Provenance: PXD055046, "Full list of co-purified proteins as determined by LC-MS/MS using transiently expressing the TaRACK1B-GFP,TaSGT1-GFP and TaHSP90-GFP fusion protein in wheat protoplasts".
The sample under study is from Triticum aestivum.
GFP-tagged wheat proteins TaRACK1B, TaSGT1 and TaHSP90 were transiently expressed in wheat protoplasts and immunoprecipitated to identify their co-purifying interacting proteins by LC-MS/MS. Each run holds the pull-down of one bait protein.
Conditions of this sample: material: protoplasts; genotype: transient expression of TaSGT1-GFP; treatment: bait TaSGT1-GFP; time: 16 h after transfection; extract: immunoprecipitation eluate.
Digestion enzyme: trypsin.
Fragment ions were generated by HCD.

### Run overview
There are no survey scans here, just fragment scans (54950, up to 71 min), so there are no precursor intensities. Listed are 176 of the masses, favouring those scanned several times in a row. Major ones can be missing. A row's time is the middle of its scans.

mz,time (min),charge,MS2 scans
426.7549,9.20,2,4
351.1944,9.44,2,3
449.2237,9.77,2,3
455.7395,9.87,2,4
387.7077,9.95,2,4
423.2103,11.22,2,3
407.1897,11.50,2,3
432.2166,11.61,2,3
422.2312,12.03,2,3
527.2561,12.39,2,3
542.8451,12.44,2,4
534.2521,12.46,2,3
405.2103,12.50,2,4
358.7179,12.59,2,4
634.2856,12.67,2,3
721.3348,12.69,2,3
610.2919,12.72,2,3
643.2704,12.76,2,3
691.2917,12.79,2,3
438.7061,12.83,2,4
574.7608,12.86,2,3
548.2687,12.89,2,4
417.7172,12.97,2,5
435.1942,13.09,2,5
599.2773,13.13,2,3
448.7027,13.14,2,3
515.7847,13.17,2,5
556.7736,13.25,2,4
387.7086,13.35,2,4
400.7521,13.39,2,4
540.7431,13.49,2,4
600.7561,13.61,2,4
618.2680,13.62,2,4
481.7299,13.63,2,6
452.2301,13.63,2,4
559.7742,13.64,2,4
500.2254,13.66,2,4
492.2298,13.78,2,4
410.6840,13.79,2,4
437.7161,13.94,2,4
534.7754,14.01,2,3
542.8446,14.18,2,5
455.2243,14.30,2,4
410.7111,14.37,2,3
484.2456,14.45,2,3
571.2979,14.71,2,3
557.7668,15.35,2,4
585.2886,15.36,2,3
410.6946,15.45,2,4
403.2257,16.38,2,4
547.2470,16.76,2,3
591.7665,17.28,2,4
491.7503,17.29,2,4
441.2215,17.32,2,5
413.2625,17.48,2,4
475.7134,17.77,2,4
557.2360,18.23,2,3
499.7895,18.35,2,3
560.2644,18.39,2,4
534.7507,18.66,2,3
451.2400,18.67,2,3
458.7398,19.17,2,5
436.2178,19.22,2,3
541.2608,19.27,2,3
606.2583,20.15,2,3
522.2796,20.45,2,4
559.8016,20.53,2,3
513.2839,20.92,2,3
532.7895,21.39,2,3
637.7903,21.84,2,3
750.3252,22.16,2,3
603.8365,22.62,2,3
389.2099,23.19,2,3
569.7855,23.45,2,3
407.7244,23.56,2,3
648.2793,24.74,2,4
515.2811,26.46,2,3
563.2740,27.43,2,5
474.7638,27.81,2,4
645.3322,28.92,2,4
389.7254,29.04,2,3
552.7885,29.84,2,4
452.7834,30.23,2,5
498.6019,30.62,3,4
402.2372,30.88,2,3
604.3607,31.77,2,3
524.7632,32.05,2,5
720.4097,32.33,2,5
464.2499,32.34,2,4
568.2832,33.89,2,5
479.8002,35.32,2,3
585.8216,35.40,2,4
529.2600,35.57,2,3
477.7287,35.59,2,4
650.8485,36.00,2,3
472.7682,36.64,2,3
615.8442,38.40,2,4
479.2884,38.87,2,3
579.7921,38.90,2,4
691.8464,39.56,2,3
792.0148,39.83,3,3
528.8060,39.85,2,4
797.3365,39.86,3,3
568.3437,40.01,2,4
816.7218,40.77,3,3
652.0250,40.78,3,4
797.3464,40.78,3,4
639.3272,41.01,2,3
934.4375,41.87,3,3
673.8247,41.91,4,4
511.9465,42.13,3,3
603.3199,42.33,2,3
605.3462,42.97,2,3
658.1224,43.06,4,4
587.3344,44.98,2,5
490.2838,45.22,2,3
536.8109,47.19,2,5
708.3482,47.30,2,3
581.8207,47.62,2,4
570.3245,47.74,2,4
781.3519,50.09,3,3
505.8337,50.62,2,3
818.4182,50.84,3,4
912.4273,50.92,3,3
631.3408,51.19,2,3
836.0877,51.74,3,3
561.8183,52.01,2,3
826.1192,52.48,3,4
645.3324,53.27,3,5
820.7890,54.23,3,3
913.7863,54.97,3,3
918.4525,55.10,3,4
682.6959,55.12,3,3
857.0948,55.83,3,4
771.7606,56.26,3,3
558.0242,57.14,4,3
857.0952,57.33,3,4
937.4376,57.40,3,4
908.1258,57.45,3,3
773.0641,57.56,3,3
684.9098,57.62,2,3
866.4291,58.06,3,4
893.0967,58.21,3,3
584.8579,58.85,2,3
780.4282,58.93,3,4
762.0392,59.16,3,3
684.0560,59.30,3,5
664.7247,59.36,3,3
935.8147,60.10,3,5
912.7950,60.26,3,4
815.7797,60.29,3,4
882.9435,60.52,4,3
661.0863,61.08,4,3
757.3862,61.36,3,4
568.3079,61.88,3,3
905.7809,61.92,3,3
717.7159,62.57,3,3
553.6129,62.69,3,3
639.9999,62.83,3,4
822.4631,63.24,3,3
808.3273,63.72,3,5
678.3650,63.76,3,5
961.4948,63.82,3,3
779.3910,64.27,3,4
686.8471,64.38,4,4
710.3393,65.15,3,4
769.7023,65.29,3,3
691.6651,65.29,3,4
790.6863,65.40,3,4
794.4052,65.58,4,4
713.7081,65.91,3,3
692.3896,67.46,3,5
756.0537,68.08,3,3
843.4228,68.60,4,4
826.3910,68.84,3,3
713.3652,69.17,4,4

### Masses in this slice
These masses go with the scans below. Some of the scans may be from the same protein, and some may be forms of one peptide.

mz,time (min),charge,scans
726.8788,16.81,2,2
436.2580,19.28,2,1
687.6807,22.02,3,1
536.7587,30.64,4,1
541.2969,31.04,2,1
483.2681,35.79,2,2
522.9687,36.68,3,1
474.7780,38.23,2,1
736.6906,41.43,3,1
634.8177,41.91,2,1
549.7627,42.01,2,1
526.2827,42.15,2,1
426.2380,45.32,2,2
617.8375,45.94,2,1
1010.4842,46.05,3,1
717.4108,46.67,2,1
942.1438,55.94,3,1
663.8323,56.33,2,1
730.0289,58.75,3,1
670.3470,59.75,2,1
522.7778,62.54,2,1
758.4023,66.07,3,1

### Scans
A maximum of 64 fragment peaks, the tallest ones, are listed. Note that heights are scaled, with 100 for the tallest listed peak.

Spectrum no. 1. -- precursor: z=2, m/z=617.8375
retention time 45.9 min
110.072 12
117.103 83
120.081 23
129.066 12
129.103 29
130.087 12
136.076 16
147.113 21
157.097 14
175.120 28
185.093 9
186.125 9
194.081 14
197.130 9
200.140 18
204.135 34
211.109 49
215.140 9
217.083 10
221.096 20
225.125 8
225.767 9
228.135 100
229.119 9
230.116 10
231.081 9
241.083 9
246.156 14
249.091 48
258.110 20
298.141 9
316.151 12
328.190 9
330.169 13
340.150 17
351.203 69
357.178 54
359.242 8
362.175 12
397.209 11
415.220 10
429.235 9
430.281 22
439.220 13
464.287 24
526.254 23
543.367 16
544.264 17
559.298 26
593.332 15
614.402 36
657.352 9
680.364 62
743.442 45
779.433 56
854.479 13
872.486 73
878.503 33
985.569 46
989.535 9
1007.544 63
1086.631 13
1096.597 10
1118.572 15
Peptide candidates:
#1 VQEVVSEIFGK (99%)
From: Heat shock 70 kDa protein, mitochondrial (LOC123070845, A0A9R1JV72)
Peak identities: {"y1": 147.113, "y2": 204.135, "y3": 351.203, "y4": 464.287, "y5": 593.332, "y6": 680.364, "y7": 779.433, "y8": 878.503, "y9": 1007.544, "b2": 228.135, "b3": 357.178, "y1-H2O": 129.103, "y1-NH3": 130.087, "y2-H2O": 186.125, "y9-H2O": 989.535, "y10-NH3": 1118.572, "y10-H2O++": 559.298, "b2-NH3": 211.109, "b3-NH3": 340.150, "b4-NH3": 439.220, "a2": 200.140, "int(SE)": 217.083, "int(EV)": 229.119, "int(QE-CO)": 230.116, "int(QE)": 258.110, "int(VSE-H2O)": 298.141, "int(VSE)": 316.151, "int(EVV)": 328.190, "int(SEI)": 330.169, "int(EVVS)": 415.220, "int(VSEI)": 429.235, "immonium F": 120.081}

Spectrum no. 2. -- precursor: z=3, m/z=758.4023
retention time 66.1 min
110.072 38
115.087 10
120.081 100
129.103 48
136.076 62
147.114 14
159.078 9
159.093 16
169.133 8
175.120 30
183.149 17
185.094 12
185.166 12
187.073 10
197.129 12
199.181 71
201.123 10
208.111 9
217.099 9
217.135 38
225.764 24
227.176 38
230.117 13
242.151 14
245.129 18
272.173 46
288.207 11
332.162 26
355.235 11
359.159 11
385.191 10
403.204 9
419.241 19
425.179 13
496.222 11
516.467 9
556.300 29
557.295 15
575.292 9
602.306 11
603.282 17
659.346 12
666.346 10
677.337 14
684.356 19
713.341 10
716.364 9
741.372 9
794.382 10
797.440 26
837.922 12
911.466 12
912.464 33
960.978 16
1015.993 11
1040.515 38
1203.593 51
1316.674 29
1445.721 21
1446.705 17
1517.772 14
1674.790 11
Peptide candidates:
#1 LLQPFSAAELYQDLQHFPR (90%)
From: RNA helicase (CFC21_051359, A0A9R1G7D6)
Peak identities: {"y1": 175.120, "y2": 272.173, "y3": 419.241, "y4": 556.300, "y5": 684.356, "y6": 797.440, "y7": 912.464, "y8": 1040.515, "y9": 1203.593, "y9++": 602.306, "y10": 1316.674, "y11": 1445.721, "y14++": 837.922, "y15++": 911.466, "b2": 227.176, "b3": 355.235, "a2": 199.181, "int(SA)": 159.078, "int(PF-CO)": 217.135, "int(LQ)": 242.151, "int(PF)": 245.129, "int(PFS)": 332.162, "int(SAAE)": 359.159, "int(PFSAAE)": 603.282, "immonium H": 110.072, "immonium F": 120.081, "immonium Y": 136.076}

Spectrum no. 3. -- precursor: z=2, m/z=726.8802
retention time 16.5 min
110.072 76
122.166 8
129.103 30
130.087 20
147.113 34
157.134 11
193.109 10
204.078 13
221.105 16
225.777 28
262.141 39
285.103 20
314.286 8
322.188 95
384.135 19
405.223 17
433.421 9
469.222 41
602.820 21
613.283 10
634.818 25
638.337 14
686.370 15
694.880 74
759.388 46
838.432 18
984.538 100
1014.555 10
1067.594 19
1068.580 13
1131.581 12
Peptide candidates:
#1 IAHM(ox)PKPEASLDK (98%)
From: Water stress and hypersensitive response domain-containing protein (CFC21_009308, A0A9R1DIG4)
Peak identities: {"y1": 147.113, "y2": 262.141, "y7": 759.388, "y9": 984.538, "y10": 1131.581, "y11++": 634.818, "b3": 322.188, "b4": 469.222, "y1-H2O": 129.103, "y1-NH3": 130.087, "y11-CH4SO++": 602.820, "b4-CH4SO": 405.223, "a2": 157.134, "precursor-CH4SO++": 694.880, "int(HM(ox))": 285.103, "int(PEASLD)": 613.283, "immonium H": 110.072}

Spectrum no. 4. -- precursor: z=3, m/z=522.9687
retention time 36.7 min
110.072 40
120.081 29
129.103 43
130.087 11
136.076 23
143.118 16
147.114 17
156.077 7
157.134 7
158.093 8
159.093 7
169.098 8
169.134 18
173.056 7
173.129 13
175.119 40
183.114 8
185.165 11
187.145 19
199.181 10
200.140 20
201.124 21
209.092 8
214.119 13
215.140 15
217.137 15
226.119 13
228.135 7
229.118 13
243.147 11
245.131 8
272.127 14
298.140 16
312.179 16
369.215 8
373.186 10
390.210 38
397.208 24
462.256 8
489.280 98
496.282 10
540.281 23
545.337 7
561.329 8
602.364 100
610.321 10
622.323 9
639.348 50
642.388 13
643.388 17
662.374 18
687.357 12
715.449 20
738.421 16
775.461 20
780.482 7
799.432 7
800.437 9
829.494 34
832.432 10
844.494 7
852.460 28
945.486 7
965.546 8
Peptide candidates:
#1 NKPAEVVNILVTNR (98%)
From: Uncharacterized protein (CAMPLR22A2D_LOCUS1788, A0A7H4LEZ4)
Peak identities: {"y1": 175.119, "y3": 390.210, "y4": 489.280, "y5": 602.364, "y6": 715.449, "y7": 829.494, "b2": 243.147, "b5": 540.281, "b6": 639.348, "b7": 738.421, "b8": 852.460, "b9": 965.546, "y1-NH3": 158.093, "y3-NH3": 373.186, "b2-NH3": 226.119, "b6-NH3": 622.323, "int(PA)": 169.098, "int(VT-CO)": 173.129, "int(VT-H2O)": 183.114, "int(NI-CO)": 200.140, "int(VT)": 201.124, "int(VN)": 214.119, "int(NI)": 228.135, "int(EV)": 229.118, "int(PAE)": 298.140, "int(PAEV)": 397.208, "int(PAEVV)": 496.282, "int(PAEVVN)": 610.321}

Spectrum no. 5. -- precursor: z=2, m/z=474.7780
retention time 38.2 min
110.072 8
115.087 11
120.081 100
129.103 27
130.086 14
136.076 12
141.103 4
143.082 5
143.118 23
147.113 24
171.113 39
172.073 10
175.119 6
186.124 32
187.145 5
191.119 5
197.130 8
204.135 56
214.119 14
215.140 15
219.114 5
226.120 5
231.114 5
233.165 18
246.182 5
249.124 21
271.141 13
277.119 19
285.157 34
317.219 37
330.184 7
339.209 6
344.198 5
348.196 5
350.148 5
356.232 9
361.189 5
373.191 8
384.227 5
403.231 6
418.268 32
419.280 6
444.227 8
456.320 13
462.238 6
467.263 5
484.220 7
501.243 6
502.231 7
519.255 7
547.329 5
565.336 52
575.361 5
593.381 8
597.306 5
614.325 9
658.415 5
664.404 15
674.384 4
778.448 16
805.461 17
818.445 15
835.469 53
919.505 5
Peptide candidates:
#1 LGNVFTIGK (65%)
#2 LGNVFTLGK (30%)
Leucine and isoleucine cannot be told apart here.
From: 40S ribosomal protein S4 (CFC21_005863, A0A9R1DL88)
Peak identities for the leading candidate: {"y1": 147.113, "y2": 204.135, "y3": 317.219, "y4": 418.268, "y5": 565.336, "y6": 664.404, "y7": 778.448, "y8": 835.469, "b2": 171.113, "b3": 285.157, "b4": 384.227, "y1-H2O": 129.103, "y1-NH3": 130.086, "y2-H2O": 186.124, "y5-H2O": 547.329, "y8-NH3": 818.445, "a2": 143.118, "a4": 356.232, "int(GN)": 172.073, "int(TI-CO)": 187.145, "int(TI-H2O)": 197.130, "int(NV)": 214.119, "int(TI)": 215.140, "int(FT-H2O)": 231.114, "int(FT)": 249.124, "int(GNV)": 271.141, "int(NVF)": 361.189, "int(NVFT)": 462.238, "immonium F": 120.081}

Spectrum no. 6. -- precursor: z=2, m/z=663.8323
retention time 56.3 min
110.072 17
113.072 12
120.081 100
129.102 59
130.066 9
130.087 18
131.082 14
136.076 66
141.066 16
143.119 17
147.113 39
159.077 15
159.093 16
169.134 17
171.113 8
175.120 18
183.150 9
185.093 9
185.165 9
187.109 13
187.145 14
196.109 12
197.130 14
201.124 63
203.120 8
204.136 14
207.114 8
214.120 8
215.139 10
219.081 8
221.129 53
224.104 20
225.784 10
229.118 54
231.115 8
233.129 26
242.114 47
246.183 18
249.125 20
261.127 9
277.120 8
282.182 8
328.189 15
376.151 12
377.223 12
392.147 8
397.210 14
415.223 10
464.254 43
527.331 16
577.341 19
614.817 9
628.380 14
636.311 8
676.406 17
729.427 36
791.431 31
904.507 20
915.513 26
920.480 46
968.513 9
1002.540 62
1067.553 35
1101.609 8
Peptide candidates:
#1 GTTFEDVISMVK (99%)
From: Tryptophan synthase (CFC21_009369, A0A9R1DI66)
Peak identities: {"y1": 147.113, "y2": 246.183, "y3": 377.223, "y4": 464.254, "y5": 577.341, "y6": 676.406, "y7": 791.431, "y8": 920.480, "y9": 1067.553, "b2": 159.077, "y1-H2O": 129.102, "y1-NH3": 130.087, "b2-H2O": 141.066, "b3-H2O": 242.114, "a2": 131.082, "int(DVI)": 328.189, "int(FED)": 392.147, "int(DVIS)": 415.223, "immonium F": 120.081}

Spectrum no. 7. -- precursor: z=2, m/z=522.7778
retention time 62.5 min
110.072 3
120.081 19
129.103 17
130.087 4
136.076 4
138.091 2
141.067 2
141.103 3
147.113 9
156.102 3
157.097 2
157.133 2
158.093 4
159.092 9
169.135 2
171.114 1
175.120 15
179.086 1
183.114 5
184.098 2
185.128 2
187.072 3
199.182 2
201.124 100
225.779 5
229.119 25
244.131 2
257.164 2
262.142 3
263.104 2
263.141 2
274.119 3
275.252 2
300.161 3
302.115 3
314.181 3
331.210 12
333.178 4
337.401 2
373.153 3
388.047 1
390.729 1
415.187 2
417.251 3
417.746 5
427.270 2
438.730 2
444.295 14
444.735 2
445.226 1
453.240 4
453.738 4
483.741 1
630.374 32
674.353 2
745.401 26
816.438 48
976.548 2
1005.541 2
Peptide candidates:
#1 DLADWLGVR (99%)
From: RNA helicase (CFC21_051359, A0A9R1G7D6)
Peak identities: {"y1": 175.120, "y3": 331.210, "y4": 444.295, "y5": 630.374, "y6": 745.401, "y7": 816.438, "b2": 229.119, "b4": 415.187, "y1-NH3": 158.093, "y2-NH3": 257.164, "y3-NH3": 314.181, "y4-NH3": 427.270, "a2": 201.124, "int(GV-CO)": 129.103, "int(GV)": 157.097, "int(LA-CO)": 157.133, "int(LG)": 171.114, "int(LA)": 185.128, "int(AD)": 187.072, "int(DW-CO)": 274.119, "int(DW)": 302.115, "int(ADW)": 373.153, "immonium W": 159.092}

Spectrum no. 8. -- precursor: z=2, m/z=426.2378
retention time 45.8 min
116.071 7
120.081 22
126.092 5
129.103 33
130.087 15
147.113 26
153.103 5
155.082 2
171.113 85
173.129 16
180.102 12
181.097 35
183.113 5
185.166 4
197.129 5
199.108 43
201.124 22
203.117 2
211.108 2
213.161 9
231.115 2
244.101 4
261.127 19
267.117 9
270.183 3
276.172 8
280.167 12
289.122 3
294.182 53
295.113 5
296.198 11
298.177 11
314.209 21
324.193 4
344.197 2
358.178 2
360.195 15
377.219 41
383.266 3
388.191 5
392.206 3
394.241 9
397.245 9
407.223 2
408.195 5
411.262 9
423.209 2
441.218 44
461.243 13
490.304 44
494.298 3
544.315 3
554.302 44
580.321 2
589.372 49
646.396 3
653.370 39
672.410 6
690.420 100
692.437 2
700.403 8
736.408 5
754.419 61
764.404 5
Peptide candidates:
#1 PTVLM(ox)FK (99%)
From: Thioredoxin M-type, chloroplastic (Q9ZP21)
Peak identities: {"y1": 147.113, "y2": 294.182, "y3": 441.218, "y4": 554.302, "y5": 653.370, "y6": 754.419, "b2": 199.108, "b3": 298.177, "b4": 411.262, "y1-H2O": 129.103, "y1-NH3": 130.087, "y2-H2O": 276.172, "y3-CH4SO": 377.219, "y3-H2O": 423.209, "y4-CH4SO": 490.304, "y5-CH4SO": 589.372, "y6-CH4SO": 690.420, "y6-H2O": 736.408, "b2-H2O": 181.097, "b3-H2O": 280.167, "b5-CH4SO": 494.298, "a2": 171.113, "a3": 270.183, "a4": 383.266, "precursor-CH4SO++": 394.241, "int(TV-CO)": 173.129, "int(TV-H2O)": 183.113, "int(VL-CO)": 185.166, "int(TV)": 201.124, "int(VL)": 213.161, "int(LM(ox))": 261.127, "int(M(ox)F-CO)": 267.117, "int(M(ox)F)": 295.113, "int(TVL-H2O)": 296.198, "int(TVL)": 314.209, "int(VLM(ox))": 360.195, "int(LM(ox)F)": 408.195, "int(TVLM(ox))": 461.243, "immonium F": 120.081}

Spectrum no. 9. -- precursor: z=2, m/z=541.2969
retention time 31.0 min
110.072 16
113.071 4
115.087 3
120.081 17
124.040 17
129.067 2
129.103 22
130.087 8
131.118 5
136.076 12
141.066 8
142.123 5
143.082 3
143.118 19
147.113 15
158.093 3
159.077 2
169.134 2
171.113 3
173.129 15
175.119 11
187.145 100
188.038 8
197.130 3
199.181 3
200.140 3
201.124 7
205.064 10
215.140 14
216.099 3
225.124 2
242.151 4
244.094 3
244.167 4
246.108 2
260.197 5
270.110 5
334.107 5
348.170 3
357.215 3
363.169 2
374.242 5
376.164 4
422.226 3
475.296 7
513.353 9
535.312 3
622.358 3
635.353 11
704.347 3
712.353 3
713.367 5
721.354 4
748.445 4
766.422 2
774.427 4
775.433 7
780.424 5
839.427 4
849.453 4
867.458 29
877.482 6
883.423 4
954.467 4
Peptide candidates:
#1 TISGTFTNLK (99%)
From: Tryptophan synthase (CFC21_009369, A0A9R1DI66)
Peak identities: {"y1": 147.113, "y2": 260.197, "y3": 374.242, "y5": 622.358, "y7": 780.424, "y8": 867.458, "b2": 215.140, "y1-H2O": 129.103, "y1-NH3": 130.087, "y3-NH3": 357.215, "y8-H2O": 849.453, "b2-H2O": 197.130, "a2": 187.145, "int(GT-H2O)": 141.066, "int(GT)": 159.077, "int(IS-CO)": 173.129, "int(IS)": 201.124, "int(TN)": 216.099, "int(SGT)": 246.108, "int(FTN)": 363.169, "immonium F": 120.081}

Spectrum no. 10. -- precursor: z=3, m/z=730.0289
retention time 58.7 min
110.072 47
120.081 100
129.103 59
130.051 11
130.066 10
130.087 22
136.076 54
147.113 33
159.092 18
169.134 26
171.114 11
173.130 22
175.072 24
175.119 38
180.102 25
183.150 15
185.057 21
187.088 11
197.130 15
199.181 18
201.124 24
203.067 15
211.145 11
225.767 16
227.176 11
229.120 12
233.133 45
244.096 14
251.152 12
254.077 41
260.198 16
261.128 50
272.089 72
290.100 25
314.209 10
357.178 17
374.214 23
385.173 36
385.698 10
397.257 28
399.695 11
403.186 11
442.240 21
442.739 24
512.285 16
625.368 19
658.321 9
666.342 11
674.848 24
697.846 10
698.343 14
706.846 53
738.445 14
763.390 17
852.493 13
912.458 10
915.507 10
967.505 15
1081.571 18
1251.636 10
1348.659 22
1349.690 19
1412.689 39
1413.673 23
Peptide candidates:
#1 DSSLLM(ox)LPSM(ox)NDNLLDHLK (99%)
From: RNA helicase (CFC21_051359, A0A9R1G7D6)
Peak identities: {"y1": 147.113, "y2": 260.198, "y3": 397.257, "y4": 512.285, "y5": 625.368, "y6": 738.445, "y7": 852.493, "y9": 1081.571, "y11++": 658.321, "y12": 1412.689, "y12++": 706.846, "y13++": 763.390, "b2": 203.067, "b3": 290.100, "b4": 403.186, "y1-H2O": 129.103, "y1-NH3": 130.087, "y11-CH4SO": 1251.636, "y12-CH4SO++": 674.848, "y12-H2O++": 697.846, "y12-NH3++": 698.343, "b2-H2O": 185.057, "b3-H2O": 272.089, "b4-H2O": 385.173, "a2": 175.072, "int(SLL)": 314.209, "int(LLM(ox))": 374.214, "immonium H": 110.072}

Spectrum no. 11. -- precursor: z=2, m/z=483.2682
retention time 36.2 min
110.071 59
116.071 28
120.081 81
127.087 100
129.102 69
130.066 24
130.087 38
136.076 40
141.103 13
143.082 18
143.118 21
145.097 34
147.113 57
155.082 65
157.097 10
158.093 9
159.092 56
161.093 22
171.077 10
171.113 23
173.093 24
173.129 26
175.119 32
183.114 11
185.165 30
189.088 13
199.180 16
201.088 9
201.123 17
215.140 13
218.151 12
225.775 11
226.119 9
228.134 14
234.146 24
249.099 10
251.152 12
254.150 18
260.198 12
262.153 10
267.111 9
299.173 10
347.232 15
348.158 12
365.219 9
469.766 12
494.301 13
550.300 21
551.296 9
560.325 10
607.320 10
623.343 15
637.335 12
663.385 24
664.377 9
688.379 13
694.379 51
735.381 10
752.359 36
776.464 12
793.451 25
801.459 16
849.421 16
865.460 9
Peptide candidates:
#1 ATVAEFLSK (99%)
From: Uncharacterized protein (CAMPLR22A2D_LOCUS1788, A0A7H4LEZ4)
Peak identities: {"y1": 147.113, "y2": 234.146, "y3": 347.232, "y4": 494.301, "y5": 623.343, "y6": 694.379, "y7": 793.451, "b2": 173.093, "y1-H2O": 129.102, "y1-NH3": 130.087, "b2-H2O": 155.082, "b3-H2O": 254.150, "a2": 145.097, "int(AEF)": 348.158, "immonium F": 120.081}

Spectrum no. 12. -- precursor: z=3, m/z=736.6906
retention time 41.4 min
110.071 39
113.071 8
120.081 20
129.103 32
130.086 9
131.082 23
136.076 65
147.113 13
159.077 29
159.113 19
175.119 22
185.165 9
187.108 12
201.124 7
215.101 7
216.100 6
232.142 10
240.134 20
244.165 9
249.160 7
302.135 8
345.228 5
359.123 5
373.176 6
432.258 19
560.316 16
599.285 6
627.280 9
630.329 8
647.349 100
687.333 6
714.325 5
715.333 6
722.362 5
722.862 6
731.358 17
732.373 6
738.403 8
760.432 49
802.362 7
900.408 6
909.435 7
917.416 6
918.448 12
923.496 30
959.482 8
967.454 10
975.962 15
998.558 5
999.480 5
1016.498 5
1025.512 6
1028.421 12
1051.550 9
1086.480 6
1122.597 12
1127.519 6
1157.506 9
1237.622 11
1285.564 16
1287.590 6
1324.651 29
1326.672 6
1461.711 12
Peptide candidates:
#1 ASVDSSSLHSDAQYISQSLGR (99%)
From: RNA helicase (CFC21_051359, A0A9R1G7D6)
Peak identities: {"y1": 175.119, "y2": 232.142, "y3": 345.228, "y4": 432.258, "y5": 560.316, "y6": 647.349, "y7": 760.432, "y8": 923.496, "y9": 1051.550, "y10": 1122.597, "y11": 1237.622, "y12": 1324.651, "y13": 1461.711, "y13++": 731.358, "y17++": 918.448, "y18++": 975.962, "b2": 159.077, "b4": 373.176, "b11": 1086.480, "b12": 1157.506, "b13": 1285.564, "y6-NH3": 630.329, "y13-H2O++": 722.362, "y17-H2O++": 909.435, "y18-NH3++": 967.454, "y19-H2O++": 1016.498, "b3-H2O": 240.134, "a2": 131.082, "int(SV-CO)": 159.113, "int(SV)": 187.108, "int(SL)": 201.124, "int(VD)": 215.101, "int(SQ)": 216.100, "int(SVD)": 302.135, "immonium H": 110.071, "immonium Y": 136.076, "y13-H2O++ isotope": 722.862}

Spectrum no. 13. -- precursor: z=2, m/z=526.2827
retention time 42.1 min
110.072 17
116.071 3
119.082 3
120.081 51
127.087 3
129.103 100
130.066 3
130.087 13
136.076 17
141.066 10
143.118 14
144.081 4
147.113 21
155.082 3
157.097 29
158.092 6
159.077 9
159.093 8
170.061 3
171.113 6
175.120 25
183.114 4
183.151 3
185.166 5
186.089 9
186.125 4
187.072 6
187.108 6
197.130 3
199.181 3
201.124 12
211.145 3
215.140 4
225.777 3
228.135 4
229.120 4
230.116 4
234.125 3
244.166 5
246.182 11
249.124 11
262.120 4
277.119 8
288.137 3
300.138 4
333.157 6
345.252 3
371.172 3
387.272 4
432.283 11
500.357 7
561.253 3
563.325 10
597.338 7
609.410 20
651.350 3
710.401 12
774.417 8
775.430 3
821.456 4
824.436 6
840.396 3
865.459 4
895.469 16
Peptide candidates:
#1 GVANFMSVVK (99%)
From: Tryptophan synthase (CFC21_009369, A0A9R1DI66)
Peak identities: {"y1": 147.113, "y2": 246.182, "y3": 345.252, "y4": 432.283, "y5": 563.325, "y6": 710.401, "y7": 824.436, "y8": 895.469, "b2": 157.097, "b3": 228.135, "y1-NH3": 130.087, "a2": 129.103, "int(VA-CO)": 143.118, "int(AN-CO)": 158.092, "int(VA)": 171.113, "int(AN)": 186.089, "int(SV)": 187.108, "int(NF-CO)": 234.125, "int(NF)": 262.120, "int(ANF)": 333.157, "immonium F": 120.081}

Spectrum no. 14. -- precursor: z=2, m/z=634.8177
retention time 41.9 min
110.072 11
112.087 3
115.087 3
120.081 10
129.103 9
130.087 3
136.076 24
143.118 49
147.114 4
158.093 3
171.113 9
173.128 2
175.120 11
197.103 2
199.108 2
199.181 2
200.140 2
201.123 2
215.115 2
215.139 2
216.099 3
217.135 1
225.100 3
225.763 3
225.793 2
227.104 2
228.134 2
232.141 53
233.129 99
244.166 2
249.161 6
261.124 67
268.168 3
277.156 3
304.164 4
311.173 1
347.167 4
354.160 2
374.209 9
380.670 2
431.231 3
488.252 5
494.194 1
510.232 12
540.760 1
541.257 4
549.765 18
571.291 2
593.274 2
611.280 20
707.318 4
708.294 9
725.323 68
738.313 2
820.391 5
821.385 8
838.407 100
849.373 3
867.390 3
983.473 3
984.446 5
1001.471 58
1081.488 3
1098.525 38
Peptide candidates:
#1 GIPYLNTYDGR (99%)
From: 40S ribosomal protein S4 (CFC21_005863, A0A9R1DL88)
Peak identities: {"y1": 175.120, "y2": 232.141, "y3": 347.167, "y4": 510.232, "y5": 611.280, "y6": 725.323, "y7": 838.407, "y8": 1001.471, "y9": 1098.525, "y9++": 549.765, "b2": 171.113, "b3": 268.168, "b4": 431.231, "y1-NH3": 158.093, "y2-NH3": 215.115, "y5-H2O": 593.274, "y6-H2O": 707.318, "y6-NH3": 708.294, "y6-H2O++": 354.160, "y7-H2O": 820.391, "y7-NH3": 821.385, "y8-NH3": 984.446, "y9-NH3": 1081.488, "y9-H2O++": 540.760, "y9-NH3++": 541.257, "a2": 143.118, "int(LN-CO)": 200.140, "int(NT)": 216.099, "int(LN)": 228.134, "int(PY-CO)": 233.129, "int(YL-CO)": 249.161, "int(PY)": 261.124, "int(YL)": 277.156, "int(IPY)": 374.209, "int(PYLN)": 488.252, "immonium R-NH3": 112.087, "immonium Y": 136.076}

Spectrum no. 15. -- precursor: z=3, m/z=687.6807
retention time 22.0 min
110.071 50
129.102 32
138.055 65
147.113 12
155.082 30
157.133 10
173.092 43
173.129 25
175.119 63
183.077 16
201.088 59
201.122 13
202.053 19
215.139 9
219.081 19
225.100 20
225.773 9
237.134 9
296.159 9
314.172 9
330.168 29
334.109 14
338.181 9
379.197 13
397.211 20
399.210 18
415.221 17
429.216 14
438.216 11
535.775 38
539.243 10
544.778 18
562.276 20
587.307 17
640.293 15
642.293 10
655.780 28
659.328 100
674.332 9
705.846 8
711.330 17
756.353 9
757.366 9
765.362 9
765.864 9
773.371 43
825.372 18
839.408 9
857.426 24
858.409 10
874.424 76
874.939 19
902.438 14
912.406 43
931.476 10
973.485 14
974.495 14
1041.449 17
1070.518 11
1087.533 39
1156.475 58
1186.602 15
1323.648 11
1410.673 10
Peptide candidates:
#1 EAITVHSHVNVTNPYSHR (99%)
From: Water stress and hypersensitive response domain-containing protein (CFC21_009308, A0A9R1DIG4)
Peak identities: {"y1": 175.119, "y3": 399.210, "y4": 562.276, "y5": 659.328, "y5++": 330.168, "y6": 773.371, "y7": 874.424, "y8": 973.485, "y9": 1087.533, "y10": 1186.602, "y11": 1323.648, "y12": 1410.673, "y12++": 705.846, "b2": 201.088, "b3": 314.172, "b4": 415.221, "b10++": 544.778, "y5-NH3": 642.293, "y6-NH3": 756.353, "y13-NH3++": 765.864, "b2-H2O": 183.077, "b3-H2O": 296.159, "b4-H2O": 397.211, "b8-H2O": 857.426, "b8-H2O++": 429.216, "b10-H2O++": 535.775, "a2": 173.092, "int(TV-CO)": 173.129, "int(TV)": 201.122, "int(IT)": 215.139, "int(HS)": 225.100, "int(VH)": 237.134, "int(TVH)": 338.181, "immonium H": 110.071, "y8 isotope": 974.495}

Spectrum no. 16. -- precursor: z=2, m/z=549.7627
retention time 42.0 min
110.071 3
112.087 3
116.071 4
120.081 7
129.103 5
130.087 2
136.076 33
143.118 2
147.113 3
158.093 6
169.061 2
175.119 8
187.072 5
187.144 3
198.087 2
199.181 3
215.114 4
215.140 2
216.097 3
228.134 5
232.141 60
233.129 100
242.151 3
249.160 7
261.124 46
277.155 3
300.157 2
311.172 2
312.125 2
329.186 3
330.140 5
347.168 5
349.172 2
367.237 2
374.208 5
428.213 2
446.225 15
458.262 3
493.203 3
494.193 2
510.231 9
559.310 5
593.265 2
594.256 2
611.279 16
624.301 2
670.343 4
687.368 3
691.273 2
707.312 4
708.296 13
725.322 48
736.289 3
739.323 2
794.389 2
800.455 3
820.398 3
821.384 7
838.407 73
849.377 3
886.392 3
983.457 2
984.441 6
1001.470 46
Against scan 14, this peptide measures about 170.11 Da lighter. The peaks in common include that scan's y1, y2, y3, y4, y5, y6, y7 and y8. Shifted by that mass: that scan's b4 to 261.124 (b2 here).
Peptide candidates:
#1 PYLNTYDGR (99%)
From: 40S ribosomal protein S4 (CFC21_005863, A0A9R1DL88)
Peak identities: {"y1": 175.119, "y2": 232.141, "y3": 347.168, "y4": 510.231, "y5": 611.279, "y6": 725.322, "y7": 838.407, "y8": 1001.470, "b2": 261.124, "b3": 374.208, "y1-NH3": 158.093, "y2-NH3": 215.114, "y3-NH3": 330.140, "y4-NH3": 493.203, "y5-H2O": 593.265, "y5-NH3": 594.256, "y6-H2O": 707.312, "y6-NH3": 708.296, "y7-H2O": 820.398, "y7-NH3": 821.384, "y8-H2O": 983.457, "y8-NH3": 984.441, "b7-H2O": 849.377, "a2": 233.129, "int(NT-H2O)": 198.087, "int(NT)": 216.097, "int(LN)": 228.134, "int(YL-CO)": 249.160, "int(YL)": 277.155, "immonium R-NH3": 112.087, "immonium Y": 136.076}

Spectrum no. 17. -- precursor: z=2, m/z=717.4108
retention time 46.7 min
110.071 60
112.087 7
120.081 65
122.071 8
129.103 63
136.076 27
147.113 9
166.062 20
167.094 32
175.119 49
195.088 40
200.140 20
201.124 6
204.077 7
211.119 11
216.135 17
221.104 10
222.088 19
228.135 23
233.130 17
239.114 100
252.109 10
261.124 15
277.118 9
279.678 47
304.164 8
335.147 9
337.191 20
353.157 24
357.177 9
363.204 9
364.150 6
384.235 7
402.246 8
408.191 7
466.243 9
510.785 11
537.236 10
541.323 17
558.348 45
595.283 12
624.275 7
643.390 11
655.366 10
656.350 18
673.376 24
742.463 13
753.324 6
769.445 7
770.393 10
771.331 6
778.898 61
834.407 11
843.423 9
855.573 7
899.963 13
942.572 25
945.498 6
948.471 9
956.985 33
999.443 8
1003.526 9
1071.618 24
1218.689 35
Peptide candidates:
#1 SKFESLVNGLIAR (99%)
From: Heat shock 70 kDa protein, mitochondrial (LOC123070845, A0A9R1JV72)
Peak identities: {"y1": 175.119, "y6": 643.390, "y7": 742.463, "y9": 942.572, "y10": 1071.618, "y11": 1218.689, "b2": 216.135, "b3": 363.204, "immonium R-NH3": 112.087, "immonium F": 120.081}

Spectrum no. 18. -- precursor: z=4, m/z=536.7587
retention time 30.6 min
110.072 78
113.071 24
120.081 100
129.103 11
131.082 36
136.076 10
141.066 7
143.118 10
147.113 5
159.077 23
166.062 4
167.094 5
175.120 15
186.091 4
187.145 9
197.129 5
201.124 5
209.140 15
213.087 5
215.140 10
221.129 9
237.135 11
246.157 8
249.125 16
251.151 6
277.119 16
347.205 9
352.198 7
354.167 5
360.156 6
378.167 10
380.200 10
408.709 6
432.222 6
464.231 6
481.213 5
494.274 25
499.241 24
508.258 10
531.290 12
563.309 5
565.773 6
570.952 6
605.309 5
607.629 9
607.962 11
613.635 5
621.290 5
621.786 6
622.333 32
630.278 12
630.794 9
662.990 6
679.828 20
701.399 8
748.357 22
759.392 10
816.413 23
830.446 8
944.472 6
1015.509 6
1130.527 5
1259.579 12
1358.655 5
Peptide candidates:
#1 GTFETIHVEDAQGHQFATR (99%)
From: 40S ribosomal protein S4 (CFC21_005863, A0A9R1DL88)
Peak identities: {"y1": 175.120, "y3": 347.205, "y4": 494.274, "y5": 622.333, "y6": 759.392, "y6++": 380.200, "y7": 816.413, "y7++": 408.709, "y8": 944.472, "y9": 1015.509, "y9++": 508.258, "y10": 1130.527, "y10++": 565.773, "y11": 1259.579, "y12": 1358.655, "y12++": 679.828, "y13++": 748.357, "y13+++": 499.241, "y16+++": 613.635, "b2": 159.077, "y5-NH3": 605.309, "y8-NH3++": 464.231, "y11-H2O++": 621.290, "y11-NH3++": 621.786, "b2-H2O": 141.066, "a2": 131.082, "int(TI-CO)": 187.145, "int(TI-H2O)": 197.129, "int(HV-CO)": 209.140, "int(TI)": 215.140, "int(TF-CO)": 221.129, "int(HV)": 237.135, "int(TF)": 249.125, "int(IH)": 251.151, "int(FE)": 277.119, "int(TIH)": 352.198, "int(TFE-H2O)": 360.156, "int(TFE)": 378.167, "immonium H": 110.072, "immonium F": 120.081}

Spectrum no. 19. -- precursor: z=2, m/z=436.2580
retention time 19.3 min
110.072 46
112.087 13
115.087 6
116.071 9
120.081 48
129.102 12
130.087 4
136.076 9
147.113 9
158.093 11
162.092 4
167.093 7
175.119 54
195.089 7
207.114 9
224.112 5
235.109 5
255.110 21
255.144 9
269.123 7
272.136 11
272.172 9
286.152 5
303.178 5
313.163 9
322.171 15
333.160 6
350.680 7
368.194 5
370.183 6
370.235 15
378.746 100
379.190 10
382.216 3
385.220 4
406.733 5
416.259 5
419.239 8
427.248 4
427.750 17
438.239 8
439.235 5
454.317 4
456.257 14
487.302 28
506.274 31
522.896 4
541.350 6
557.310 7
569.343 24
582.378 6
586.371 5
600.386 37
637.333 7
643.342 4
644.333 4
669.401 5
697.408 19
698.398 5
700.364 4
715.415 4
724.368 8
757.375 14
Peptide candidates:
#1 DRLALQR (80%)
#2 DRIALQR (20%)
Leucine and isoleucine cannot be told apart here.
From: Heat shock 70 kDa protein, mitochondrial (LOC123070845, A0A9R1JV72)
Peak identities for the leading candidate: {"y1": 175.119, "y2": 303.178, "y3": 416.259, "y4": 487.302, "y5": 600.386, "y6++": 378.746, "b2": 272.136, "b3": 385.220, "b4": 456.257, "b5": 569.343, "y1-NH3": 158.093, "y2-NH3": 286.152, "y6-NH3++": 370.235, "b2-NH3": 255.110, "b3-NH3": 368.194, "b4-NH3": 439.235, "a5": 541.350, "precursor-NH3++": 427.750, "int(RLAL)": 454.317, "immonium R-NH3": 112.087}

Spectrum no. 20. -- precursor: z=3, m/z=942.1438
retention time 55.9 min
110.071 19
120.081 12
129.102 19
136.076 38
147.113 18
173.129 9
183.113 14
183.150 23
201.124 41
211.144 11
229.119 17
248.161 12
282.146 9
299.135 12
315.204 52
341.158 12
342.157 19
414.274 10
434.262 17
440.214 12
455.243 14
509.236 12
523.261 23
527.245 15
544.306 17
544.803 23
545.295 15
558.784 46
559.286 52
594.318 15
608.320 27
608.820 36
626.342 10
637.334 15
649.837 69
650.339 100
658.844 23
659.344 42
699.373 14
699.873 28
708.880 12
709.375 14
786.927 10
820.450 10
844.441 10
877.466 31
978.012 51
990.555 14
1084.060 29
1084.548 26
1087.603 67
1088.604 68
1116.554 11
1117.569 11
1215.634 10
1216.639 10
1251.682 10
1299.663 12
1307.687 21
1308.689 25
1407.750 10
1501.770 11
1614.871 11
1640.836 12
Peptide candidates:
#1 EVASGTIPDPGWIEDSGEVTKLEVPAK (90%)
From: Water stress and hypersensitive response domain-containing protein (CFC21_009308, A0A9R1DIG4)
Peak identities: {"y1": 147.113, "y3": 315.204, "y4": 414.274, "y14": 1501.770, "y15": 1614.871, "y18++": 978.012, "y20++": 1084.060, "b2": 229.119, "y1-H2O": 129.102, "y8-H2O++": 434.262, "b3-H2O": 282.146, "b6-H2O": 527.245, "a2": 201.124}
Apparently also in the isolation window: FGHLPHLQDAVTVVGYPLGGDTISVTK, charge 3, m/z 941.17; its peaks: y2 248.161, b3 342.157, b4 455.243, y8 820.450, y9 877.466, y10 990.555, y11 1087.603, b11 1215.634, y13 1307.687

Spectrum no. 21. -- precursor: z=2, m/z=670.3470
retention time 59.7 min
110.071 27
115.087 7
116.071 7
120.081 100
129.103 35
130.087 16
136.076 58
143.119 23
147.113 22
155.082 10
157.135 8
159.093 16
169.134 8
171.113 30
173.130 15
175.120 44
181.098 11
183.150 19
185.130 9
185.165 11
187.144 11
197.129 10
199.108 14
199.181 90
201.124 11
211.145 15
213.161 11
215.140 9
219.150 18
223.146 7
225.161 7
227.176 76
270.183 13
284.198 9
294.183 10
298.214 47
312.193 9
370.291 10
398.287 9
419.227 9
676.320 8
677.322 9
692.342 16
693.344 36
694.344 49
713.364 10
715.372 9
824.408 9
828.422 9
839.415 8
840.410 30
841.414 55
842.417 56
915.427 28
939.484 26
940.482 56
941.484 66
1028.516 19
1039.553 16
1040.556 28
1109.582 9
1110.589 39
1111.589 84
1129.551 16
Peptide candidates:
#1 LPTLSDFFGGSAK (99%)
From: Water stress and hypersensitive response domain-containing protein (CFC21_009308, A0A9R1DIG4)
Peak identities: {"y1": 147.113, "y5": 419.227, "y7": 713.364, "y9": 915.427, "y10": 1028.516, "y11": 1129.551, "b2": 211.145, "b3": 312.193, "y1-H2O": 129.103, "y1-NH3": 130.087, "y2-NH3": 201.124, "b3-H2O": 294.183, "a2": 183.150, "a3": 284.198, "immonium F": 120.081}

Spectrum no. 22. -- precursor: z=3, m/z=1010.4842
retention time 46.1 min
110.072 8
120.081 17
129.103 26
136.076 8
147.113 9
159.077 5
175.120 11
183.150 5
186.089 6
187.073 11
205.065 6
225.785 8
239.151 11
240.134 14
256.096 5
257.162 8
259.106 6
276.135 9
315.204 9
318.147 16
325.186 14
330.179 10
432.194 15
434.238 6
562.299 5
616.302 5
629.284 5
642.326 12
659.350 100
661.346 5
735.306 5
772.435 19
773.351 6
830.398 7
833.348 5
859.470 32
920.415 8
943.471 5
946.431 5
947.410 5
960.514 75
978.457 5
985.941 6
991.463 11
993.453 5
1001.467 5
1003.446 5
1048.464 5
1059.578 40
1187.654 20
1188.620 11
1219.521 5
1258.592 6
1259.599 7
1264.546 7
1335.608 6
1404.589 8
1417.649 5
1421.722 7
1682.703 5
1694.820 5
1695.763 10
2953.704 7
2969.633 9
Peptide candidates:
#1 KQPFDDM(ox)IGTGEGESSFQVTSLPQGTTR (90%)
From: RNA helicase (CFC21_051359, A0A9R1G7D6)
Peak identities: {"y1": 175.120, "y4": 434.238, "y5": 562.299, "y6": 659.350, "y6++": 330.179, "y7": 772.435, "y8": 859.470, "y9": 960.514, "y10": 1059.578, "y11": 1187.654, "y13": 1421.722, "y16": 1694.820, "b2": 257.162, "b5": 616.302, "b8": 991.463, "b9": 1048.464, "b12": 1335.608, "b18++": 985.941, "y6-NH3": 642.326, "y9-NH3": 943.471, "b2-H2O": 239.151, "b2-NH3": 240.134, "int(GT)": 159.077, "int(QG)": 186.089, "int(GE)": 187.073, "int(FQ)": 276.135, "int(M(ox)IG)": 318.147, "int(PFDDM(ox)I)": 735.306, "immonium F": 120.081}

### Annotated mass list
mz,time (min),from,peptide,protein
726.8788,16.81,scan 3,IAHM(ox)PKPEASLDK,Water stress and hypersensitive response domain-containing protein (A0A9R1DIG4)
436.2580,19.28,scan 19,DRLALQR (I or L uncertain),"Heat shock 70 kDa protein, mitochondrial (A0A9R1JV72)"
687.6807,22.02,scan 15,EAITVHSHVNVTNPYSHR,Water stress and hypersensitive response domain-containing protein (A0A9R1DIG4)
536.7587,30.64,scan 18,GTFETIHVEDAQGHQFATR,40S ribosomal protein S4 (A0A9R1DL88)
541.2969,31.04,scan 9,TISGTFTNLK,Tryptophan synthase (A0A9R1DI66)
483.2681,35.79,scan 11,ATVAEFLSK,Uncharacterized protein (A0A7H4LEZ4)
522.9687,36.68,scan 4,NKPAEVVNILVTNR,Uncharacterized protein (A0A7H4LEZ4)
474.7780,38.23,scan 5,LGNVFTIGK (I or L uncertain),40S ribosomal protein S4 (A0A9R1DL88)
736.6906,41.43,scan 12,ASVDSSSLHSDAQYISQSLGR,RNA helicase (A0A9R1G7D6)
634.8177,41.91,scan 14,GIPYLNTYDGR,40S ribosomal protein S4 (A0A9R1DL88)
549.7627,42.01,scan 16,PYLNTYDGR,40S ribosomal protein S4 (A0A9R1DL88)
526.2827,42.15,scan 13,GVANFMSVVK,Tryptophan synthase (A0A9R1DI66)
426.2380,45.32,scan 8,PTVLM(ox)FK,"Thioredoxin M-type, chloroplastic (Q9ZP21)"
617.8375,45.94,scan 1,VQEVVSEIFGK,"Heat shock 70 kDa protein, mitochondrial (A0A9R1JV72)"
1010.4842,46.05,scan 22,KQPFDDM(ox)IGTGEGESSFQVTSLPQGTTR,RNA helicase (A0A9R1G7D6)
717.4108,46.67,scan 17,SKFESLVNGLIAR,"Heat shock 70 kDa protein, mitochondrial (A0A9R1JV72)"
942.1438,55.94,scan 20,EVASGTIPDPGWIEDSGEVTKLEVPAK,Water stress and hypersensitive response domain-containing protein (A0A9R1DIG4)
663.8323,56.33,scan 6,GTTFEDVISMVK,Tryptophan synthase (A0A9R1DI66)
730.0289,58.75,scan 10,DSSLLM(ox)LPSM(ox)NDNLLDHLK,RNA helicase (A0A9R1G7D6)
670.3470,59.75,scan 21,LPTLSDFFGGSAK,Water stress and hypersensitive response domain-containing protein (A0A9R1DIG4)
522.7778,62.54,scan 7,DLADWLGVR,RNA helicase (A0A9R1G7D6)
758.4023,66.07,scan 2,LLQPFSAAELYQDLQHFPR,RNA helicase (A0A9R1G7D6)

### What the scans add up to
- Scans 1, 17 and 19: 3 peptides of Heat shock 70 kDa protein, mitochondrial (LOC123070845, A0A9R1JV72). These scans cover residues 300-306, 348-360 and 394-404 of its 684 residues.
- Scans 2, 7, 10, 12 and 22: 5 peptides of RNA helicase (CFC21_051359, A0A9R1G7D6). These scans cover residues 359-386, 1021-1041, 1450-1458, 1909-1927 and 1948-1966 of its 2078 residues.
- Scans 3, 15, 20 and 21: 4 peptides of Water stress and hypersensitive response domain-containing protein (CFC21_009308, A0A9R1DIG4). These scans cover residues 16-28, 37-54, 70-96 and 145-157 of its 163 residues.
- Scans 4 and 11: 2 peptides of Uncharacterized protein (CAMPLR22A2D_LOCUS1788, A0A7H4LEZ4). These scans cover residues 201-209 and 313-326 of its 359 residues.
- Scans 5, 14, 16 and 18: 4 peptides of 40S ribosomal protein S4 (CFC21_005863, A0A9R1DL88). These scans cover residues 135-145 and 203-230 of its 265 residues.
- Scans 6, 9 and 13: 3 peptides of Tryptophan synthase (CFC21_009369, A0A9R1DI66). These scans cover residues 77-86, 149-160 and 183-192 of its 339 residues.